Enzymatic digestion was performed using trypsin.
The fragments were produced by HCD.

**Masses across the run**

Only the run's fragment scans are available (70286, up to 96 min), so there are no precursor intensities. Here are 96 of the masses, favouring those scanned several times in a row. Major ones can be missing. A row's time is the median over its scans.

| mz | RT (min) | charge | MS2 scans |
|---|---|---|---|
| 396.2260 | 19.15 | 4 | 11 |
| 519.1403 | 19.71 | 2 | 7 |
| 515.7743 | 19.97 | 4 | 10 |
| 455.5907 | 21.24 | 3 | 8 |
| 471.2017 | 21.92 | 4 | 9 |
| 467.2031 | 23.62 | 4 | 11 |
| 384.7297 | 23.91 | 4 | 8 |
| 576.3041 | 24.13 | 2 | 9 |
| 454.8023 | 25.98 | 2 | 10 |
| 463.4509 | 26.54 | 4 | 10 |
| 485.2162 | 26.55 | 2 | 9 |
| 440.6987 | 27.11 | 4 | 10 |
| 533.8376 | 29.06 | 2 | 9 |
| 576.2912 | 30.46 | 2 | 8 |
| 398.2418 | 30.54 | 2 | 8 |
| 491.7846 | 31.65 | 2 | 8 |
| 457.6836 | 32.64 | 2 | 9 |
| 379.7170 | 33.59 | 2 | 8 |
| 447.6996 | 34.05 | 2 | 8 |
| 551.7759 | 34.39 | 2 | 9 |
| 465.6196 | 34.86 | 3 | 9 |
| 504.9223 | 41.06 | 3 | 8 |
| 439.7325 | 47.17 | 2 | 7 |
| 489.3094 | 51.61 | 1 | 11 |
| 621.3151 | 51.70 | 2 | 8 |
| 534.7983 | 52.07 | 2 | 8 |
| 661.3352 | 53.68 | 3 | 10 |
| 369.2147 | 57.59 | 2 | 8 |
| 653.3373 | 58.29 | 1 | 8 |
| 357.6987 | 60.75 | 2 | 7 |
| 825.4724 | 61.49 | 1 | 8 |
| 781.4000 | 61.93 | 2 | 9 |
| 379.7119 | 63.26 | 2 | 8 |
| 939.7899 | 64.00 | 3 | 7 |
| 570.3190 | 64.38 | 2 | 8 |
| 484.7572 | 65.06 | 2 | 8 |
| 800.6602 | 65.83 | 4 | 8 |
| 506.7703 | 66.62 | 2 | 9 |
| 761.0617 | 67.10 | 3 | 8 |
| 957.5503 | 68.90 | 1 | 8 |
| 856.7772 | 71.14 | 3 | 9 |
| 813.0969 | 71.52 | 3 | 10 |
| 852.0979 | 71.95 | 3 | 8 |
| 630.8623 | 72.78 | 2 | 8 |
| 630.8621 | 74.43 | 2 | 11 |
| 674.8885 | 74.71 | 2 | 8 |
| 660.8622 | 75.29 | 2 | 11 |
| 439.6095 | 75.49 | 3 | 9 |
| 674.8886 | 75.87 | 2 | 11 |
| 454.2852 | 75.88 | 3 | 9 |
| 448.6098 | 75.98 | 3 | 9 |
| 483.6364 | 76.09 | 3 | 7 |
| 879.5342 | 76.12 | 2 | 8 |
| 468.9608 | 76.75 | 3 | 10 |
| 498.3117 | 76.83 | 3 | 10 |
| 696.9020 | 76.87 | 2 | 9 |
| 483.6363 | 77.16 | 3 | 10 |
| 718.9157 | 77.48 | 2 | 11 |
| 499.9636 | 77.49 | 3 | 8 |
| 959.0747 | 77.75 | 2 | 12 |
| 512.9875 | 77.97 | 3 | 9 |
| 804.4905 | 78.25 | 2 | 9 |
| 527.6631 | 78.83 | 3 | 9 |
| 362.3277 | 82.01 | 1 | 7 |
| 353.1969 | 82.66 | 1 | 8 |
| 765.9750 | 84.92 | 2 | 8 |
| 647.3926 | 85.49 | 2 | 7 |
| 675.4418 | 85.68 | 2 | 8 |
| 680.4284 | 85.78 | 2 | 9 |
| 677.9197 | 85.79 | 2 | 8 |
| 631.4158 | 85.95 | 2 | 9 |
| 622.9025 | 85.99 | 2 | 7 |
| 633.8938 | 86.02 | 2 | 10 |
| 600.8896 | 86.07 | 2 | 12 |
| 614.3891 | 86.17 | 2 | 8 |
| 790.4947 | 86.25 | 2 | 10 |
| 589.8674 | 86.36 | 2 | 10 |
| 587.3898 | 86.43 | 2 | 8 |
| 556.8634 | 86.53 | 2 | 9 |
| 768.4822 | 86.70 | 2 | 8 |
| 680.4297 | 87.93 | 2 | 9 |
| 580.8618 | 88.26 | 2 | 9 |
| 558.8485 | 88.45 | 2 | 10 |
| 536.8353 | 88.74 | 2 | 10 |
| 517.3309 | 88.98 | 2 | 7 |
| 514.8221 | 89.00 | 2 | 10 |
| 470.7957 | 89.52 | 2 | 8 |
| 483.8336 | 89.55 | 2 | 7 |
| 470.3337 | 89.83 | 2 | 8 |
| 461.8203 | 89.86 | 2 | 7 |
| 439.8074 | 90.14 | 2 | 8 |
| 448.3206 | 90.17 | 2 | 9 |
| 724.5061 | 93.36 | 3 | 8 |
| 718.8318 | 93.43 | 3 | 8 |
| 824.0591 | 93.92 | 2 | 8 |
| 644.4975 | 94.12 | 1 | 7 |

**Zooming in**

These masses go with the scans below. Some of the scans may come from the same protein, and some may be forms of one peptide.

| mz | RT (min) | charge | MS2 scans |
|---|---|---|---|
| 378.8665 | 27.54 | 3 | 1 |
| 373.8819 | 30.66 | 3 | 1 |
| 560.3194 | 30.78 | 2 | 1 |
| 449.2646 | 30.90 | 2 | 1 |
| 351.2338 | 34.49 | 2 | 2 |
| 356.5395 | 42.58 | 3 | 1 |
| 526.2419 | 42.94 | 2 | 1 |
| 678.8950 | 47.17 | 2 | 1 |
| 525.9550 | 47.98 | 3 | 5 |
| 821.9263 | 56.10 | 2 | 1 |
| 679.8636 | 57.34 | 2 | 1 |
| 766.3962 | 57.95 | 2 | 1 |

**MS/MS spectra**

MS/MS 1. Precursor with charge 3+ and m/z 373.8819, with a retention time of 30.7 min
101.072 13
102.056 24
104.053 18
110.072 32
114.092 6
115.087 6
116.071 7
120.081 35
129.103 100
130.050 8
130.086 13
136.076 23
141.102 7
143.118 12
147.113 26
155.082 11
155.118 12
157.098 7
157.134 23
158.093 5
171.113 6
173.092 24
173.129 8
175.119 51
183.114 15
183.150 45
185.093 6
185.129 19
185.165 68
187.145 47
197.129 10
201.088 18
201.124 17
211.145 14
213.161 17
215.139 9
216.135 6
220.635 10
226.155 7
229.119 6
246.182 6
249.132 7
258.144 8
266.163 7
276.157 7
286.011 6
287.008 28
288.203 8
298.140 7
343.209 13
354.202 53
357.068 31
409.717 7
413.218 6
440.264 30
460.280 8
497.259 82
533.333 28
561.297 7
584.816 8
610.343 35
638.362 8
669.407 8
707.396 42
Best candidate: VIAEPLGGAHR (very high)
Ion assignments:
102.056	imm(E)
110.072	imm(H)
158.093	y1-NH3
175.119	y1
185.165	a2
213.161	b2
249.132	y5(2+)
298.140	int(AEP)
354.202	y7(2+)
409.717	y8-H2O(2+)
497.259	y5
610.343	y6
707.396	y7

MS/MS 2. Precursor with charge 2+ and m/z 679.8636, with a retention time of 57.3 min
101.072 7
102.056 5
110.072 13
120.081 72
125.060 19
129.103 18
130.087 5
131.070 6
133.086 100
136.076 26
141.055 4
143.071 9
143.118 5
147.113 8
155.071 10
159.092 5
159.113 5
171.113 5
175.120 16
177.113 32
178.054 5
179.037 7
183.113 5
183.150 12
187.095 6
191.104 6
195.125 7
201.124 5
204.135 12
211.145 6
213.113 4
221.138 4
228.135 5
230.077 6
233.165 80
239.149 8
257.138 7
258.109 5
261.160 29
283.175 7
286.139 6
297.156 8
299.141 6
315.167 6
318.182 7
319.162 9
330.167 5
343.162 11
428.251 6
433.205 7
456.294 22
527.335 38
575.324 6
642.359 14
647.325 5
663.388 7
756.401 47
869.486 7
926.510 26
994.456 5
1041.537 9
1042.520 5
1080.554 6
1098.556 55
Best candidate: FLGDGINDAPALR (very high)
Ion assignments:
120.081	imm(F)
143.118	int(LG-CO)
171.113	int(LG)
175.120	y1
228.135	int(IN)
230.077	int(ND)
233.165	a2
261.160	b2
286.139	int(LGD)
318.182	b3
343.162	int(IND)
433.205	b4
456.294	y4
527.335	y5
642.359	y6
756.401	y7
869.486	y8
926.510	y9
1041.537	y10
1080.554	y11-H2O
1098.556	y11

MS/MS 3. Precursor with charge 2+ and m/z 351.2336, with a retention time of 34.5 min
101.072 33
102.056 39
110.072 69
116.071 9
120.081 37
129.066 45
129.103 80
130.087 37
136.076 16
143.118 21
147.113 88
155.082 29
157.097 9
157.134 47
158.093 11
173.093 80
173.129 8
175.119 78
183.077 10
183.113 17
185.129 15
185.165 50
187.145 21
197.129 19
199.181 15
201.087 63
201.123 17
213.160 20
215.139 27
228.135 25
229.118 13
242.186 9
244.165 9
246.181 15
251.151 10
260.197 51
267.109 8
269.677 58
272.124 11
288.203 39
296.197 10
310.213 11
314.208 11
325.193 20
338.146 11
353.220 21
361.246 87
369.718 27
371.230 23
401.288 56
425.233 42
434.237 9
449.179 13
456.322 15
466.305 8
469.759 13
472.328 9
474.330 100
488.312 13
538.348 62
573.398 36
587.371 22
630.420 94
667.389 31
Best candidate: AGVITLK (very high)
Ion assignments:
101.072	a2
129.066	b2
129.103	y1-H2O
130.087	y1-NH3
147.113	y1
228.135	b3
242.186	y2-H2O
260.197	y2
296.197	int(VIT-H2O)
314.208	int(VIT)
361.246	y3
371.230	int(GVIT)
456.322	y4-H2O
474.330	y4
573.398	y5
630.420	y6

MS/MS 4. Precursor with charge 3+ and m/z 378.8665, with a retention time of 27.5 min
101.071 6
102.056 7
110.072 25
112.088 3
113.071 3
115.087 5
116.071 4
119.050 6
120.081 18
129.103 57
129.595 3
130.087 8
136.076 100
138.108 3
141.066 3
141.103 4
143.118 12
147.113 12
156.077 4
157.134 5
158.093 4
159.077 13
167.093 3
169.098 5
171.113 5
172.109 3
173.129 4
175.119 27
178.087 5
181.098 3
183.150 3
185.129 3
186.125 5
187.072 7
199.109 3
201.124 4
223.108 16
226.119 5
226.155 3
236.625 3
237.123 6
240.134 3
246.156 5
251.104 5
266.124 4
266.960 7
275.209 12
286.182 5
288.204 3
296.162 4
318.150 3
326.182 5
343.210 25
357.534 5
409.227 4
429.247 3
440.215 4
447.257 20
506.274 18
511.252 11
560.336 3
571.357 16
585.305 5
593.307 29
Best candidate: M(+15.99)GLGEAIGDKK (moderate)
Ion assignments:
102.056	imm(E)
129.103	y1-H2O
129.595	y2-NH3(2+)
130.087	y1-NH3
138.108	y2(2+)
141.066	b2-CH4SO
147.113	y1
275.209	y2
318.150	b3
357.534	precursor-CH4SO(3+)
409.227	y8(2+)
429.247	y4-H2O
440.215	b5-CH4SO
447.257	y4
511.252	b6-CH4SO

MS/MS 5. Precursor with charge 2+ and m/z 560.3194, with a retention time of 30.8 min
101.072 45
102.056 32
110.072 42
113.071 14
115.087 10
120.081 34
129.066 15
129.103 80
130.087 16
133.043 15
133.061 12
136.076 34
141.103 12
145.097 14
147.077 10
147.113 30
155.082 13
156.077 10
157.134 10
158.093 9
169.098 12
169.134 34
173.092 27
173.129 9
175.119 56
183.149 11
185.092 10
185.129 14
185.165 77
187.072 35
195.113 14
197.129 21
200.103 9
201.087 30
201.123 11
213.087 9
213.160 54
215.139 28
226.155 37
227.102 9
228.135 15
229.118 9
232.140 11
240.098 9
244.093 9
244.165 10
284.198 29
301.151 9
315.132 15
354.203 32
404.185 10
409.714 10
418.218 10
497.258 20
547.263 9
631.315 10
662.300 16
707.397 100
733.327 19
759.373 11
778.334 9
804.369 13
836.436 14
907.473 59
Same neutral mass as scan 1, at another charge and at about the same time. Recurring here: that scan's b2, y1, y5, y7 and y7(2+).
Best candidate: VIAEPLGGAHR (very high)
Ion assignments:
102.056	imm(E)
110.072	imm(H)
158.093	y1-NH3
175.119	y1
185.165	a2
213.160	b2
228.135	int(LGG)
284.198	b3
354.203	y7(2+)
409.714	y8-H2O(2+)
497.258	y5
707.397	y7
836.436	y8
907.473	y9

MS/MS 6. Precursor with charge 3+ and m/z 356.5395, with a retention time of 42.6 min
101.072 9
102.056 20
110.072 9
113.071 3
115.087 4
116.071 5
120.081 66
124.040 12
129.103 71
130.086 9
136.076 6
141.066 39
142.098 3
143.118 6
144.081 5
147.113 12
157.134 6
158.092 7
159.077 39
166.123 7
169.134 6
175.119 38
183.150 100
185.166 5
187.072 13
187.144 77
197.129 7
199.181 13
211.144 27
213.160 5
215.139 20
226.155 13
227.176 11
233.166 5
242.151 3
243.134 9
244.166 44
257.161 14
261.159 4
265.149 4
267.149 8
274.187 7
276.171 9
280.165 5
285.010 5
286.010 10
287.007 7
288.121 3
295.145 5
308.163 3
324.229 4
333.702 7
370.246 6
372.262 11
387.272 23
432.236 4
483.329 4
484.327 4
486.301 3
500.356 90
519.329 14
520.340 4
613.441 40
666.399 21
Best candidate: GETLFFKPK at M+1 (very high)
Ion assignments:
102.056	imm(E)
120.081	imm(F)
129.103	y1-H2O
130.086	y1-NH3
147.113	y1
159.077	a2
187.072	b2
226.155	y2-H2O
244.166	y2
288.121	b3
333.702	y5(2+)
372.262	y3
519.329	y4
666.399	y5

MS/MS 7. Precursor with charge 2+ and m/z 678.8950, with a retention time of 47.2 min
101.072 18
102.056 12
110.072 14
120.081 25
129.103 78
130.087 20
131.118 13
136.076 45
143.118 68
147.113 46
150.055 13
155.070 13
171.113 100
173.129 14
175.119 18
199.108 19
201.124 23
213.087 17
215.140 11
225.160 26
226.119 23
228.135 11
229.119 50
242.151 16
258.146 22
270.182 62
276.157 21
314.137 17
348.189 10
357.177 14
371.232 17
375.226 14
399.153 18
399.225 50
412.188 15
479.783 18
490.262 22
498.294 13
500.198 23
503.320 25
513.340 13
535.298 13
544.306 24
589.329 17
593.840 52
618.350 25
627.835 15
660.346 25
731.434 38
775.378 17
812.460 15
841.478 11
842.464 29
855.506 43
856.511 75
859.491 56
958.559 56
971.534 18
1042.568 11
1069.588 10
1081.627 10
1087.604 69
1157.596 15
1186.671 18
Best candidate: GLVEVQLDKVEK (very high)
Ion assignments:
101.072	imm(Q)
102.056	imm(E)
129.103	y1-H2O
130.087	y1-NH3
143.118	a2
147.113	y1
171.113	b2
201.124	int(VE-CO)
228.135	int(VQ)
229.119	int(VE)
242.151	int(QL)
258.146	y2-H2O
270.182	b3
276.157	y2
357.177	int(EVQ)
371.232	a4
375.226	y3
399.225	b4
479.783	y8(2+)
498.294	b5
503.320	y4
535.298	y9-H2O(2+)
544.306	y9(2+)
593.840	y10(2+)
618.350	y5
731.434	y6
841.478	y7-H2O
842.464	y7-NH3
859.491	y7
958.559	y8
1069.588	y9-H2O
1081.627	b10
1087.604	y9
1186.671	y10

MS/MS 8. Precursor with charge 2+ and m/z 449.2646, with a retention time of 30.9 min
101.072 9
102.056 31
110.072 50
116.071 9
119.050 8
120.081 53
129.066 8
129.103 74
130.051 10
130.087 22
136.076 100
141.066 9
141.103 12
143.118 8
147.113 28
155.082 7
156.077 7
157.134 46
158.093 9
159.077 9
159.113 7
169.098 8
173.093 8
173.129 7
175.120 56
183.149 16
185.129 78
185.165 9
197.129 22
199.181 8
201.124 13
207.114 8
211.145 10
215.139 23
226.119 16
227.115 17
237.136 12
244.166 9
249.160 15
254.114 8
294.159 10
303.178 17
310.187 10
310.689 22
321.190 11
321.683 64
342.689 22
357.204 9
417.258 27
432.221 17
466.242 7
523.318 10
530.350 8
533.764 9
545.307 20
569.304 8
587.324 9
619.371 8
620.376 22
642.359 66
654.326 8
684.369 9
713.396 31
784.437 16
Best candidate: LAAPIEQR (very high)
Ion assignments:
101.072	imm(Q)
102.056	imm(E)
157.134	a2
158.093	y1-NH3
175.120	y1
185.129	b2
303.178	y2
321.683	y5(2+)
357.204	y6(2+)
432.221	y3
545.307	y4
642.359	y5
713.396	y6
784.437	y7

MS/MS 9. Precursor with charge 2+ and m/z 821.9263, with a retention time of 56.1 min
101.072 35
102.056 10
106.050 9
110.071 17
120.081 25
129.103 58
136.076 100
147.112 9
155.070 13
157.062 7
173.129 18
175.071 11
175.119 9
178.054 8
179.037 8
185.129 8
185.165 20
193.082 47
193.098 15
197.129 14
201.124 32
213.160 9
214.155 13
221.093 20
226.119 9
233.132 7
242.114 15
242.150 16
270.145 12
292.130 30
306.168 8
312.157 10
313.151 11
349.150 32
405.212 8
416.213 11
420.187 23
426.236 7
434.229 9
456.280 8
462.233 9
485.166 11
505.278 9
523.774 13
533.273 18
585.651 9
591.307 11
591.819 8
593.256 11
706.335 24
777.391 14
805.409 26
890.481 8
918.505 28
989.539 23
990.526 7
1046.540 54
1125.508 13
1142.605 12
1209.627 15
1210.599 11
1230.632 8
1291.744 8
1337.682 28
Best candidate: VLKDEGYIAGYQISS (very high)
Ion assignments:
101.072	imm(Q)
102.056	imm(E)
106.050	y1
136.076	imm(Y)
175.071	y2-H2O
185.165	a2
193.082	y2
213.160	b2
242.150	int(IAG)
292.130	int(AGY)
306.168	y3
349.150	int(GYQ)
405.212	int(YQI)
416.213	y4-H2O
420.187	int(AGYQ)
434.229	y4
456.280	b4
523.774	b10(2+)
805.409	b7
918.505	b8
989.539	b9
1046.540	b10
1209.627	b11
1337.682	b12

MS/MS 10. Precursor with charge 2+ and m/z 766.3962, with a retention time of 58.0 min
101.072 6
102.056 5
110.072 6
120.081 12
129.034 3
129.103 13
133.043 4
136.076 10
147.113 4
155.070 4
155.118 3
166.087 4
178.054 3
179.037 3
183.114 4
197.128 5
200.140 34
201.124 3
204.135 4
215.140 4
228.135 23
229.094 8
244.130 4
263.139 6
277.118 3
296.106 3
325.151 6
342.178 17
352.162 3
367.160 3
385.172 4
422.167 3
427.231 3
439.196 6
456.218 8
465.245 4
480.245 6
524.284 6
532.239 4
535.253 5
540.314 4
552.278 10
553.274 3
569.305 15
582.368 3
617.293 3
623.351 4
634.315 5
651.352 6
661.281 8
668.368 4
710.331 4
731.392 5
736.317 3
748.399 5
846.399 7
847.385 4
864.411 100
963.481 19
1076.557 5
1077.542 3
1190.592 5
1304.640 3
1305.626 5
Best candidate: NLNNLVPGTEFEGK (very high)
Ion assignments:
102.056	imm(E)
120.081	imm(F)
129.103	y1-H2O
147.113	y1
197.128	int(VP)
200.140	a2
204.135	y2
228.135	b2
229.094	int(NN)
277.118	int(EF)
325.151	b3-NH3
342.178	b3
385.172	int(PGTE)
439.196	b4-NH3
456.218	b4
480.245	y4
532.239	int(PGTEF)
552.278	b5-NH3
569.305	b5
651.352	b6-NH3
661.281	int(PGTEFE)
668.368	b6
710.331	y6
748.399	b7-NH3
846.399	y8-H2O
847.385	y8-NH3
864.411	y8
963.481	y9
1076.557	y10
1190.592	y11
1304.640	y12

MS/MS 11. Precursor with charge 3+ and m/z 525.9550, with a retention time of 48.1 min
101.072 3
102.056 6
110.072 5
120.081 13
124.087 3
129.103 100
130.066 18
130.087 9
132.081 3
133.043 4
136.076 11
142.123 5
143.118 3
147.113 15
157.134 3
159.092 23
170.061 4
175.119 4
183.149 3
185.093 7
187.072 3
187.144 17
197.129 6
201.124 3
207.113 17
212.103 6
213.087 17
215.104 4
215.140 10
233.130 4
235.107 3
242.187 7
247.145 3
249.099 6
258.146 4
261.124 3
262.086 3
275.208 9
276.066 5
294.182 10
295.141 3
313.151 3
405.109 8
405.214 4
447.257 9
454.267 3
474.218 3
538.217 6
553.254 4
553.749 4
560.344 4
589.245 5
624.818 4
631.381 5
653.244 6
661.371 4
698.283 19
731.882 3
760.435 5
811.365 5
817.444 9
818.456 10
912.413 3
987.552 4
Best candidate: ITLNM(+15.99)GLGEAIGDKK (very high)
Ion assignments:
102.056	imm(E)
129.103	y1-H2O
130.087	y1-NH3
147.113	y1
187.144	a2
197.129	b2-H2O
215.140	b2
275.208	y2
447.257	y4
560.344	y5
624.818	y12(2+)
631.381	y6
731.882	y14(2+)
817.444	y8
987.552	y10

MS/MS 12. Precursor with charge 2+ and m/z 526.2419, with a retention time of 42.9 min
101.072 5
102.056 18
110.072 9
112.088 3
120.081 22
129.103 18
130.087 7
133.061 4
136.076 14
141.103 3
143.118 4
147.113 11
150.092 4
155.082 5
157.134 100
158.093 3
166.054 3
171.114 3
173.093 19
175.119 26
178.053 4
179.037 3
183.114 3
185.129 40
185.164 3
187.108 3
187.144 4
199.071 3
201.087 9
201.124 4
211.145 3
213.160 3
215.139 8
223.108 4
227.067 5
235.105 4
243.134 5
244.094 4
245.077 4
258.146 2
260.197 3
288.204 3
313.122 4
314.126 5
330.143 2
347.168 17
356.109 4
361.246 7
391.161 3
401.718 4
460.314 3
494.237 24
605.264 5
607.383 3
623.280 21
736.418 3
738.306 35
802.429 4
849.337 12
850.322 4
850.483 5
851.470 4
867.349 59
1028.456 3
Best candidate: ALEDEFGDR (very high)
Ion assignments:
102.056	imm(E)
112.088	imm(R-NH3)
120.081	imm(F)
157.134	a2
158.093	y1-NH3
175.119	y1
185.129	b2
215.139	int(LE-CO)
227.067	int(ED-H2O)
243.134	int(LE)
245.077	int(ED)
330.143	y3-NH3
347.168	y3
494.237	y4
605.264	y5-H2O
623.280	y5
738.306	y6
849.337	y7-H2O
850.322	y7-NH3
867.349	y7

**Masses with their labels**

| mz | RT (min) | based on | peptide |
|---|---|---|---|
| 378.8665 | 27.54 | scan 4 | M(+15.99)GLGEAIGDKK (uncertain) |
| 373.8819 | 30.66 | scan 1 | VIAEPLGGAHR |
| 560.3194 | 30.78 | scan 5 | VIAEPLGGAHR |
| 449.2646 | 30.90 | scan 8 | LAAPIEQR |
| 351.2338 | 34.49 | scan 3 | AGVITLK |
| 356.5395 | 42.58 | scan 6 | GETLFFKPK at M+1 |
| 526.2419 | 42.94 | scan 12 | ALEDEFGDR |
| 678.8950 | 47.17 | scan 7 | GLVEVQLDKVEK |
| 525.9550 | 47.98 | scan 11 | ITLNM(+15.99)GLGEAIGDKK |
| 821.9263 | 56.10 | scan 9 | VLKDEGYIAGYQISS |
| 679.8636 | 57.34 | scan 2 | FLGDGINDAPALR |
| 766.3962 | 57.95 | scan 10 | NLNNLVPGTEFEGK |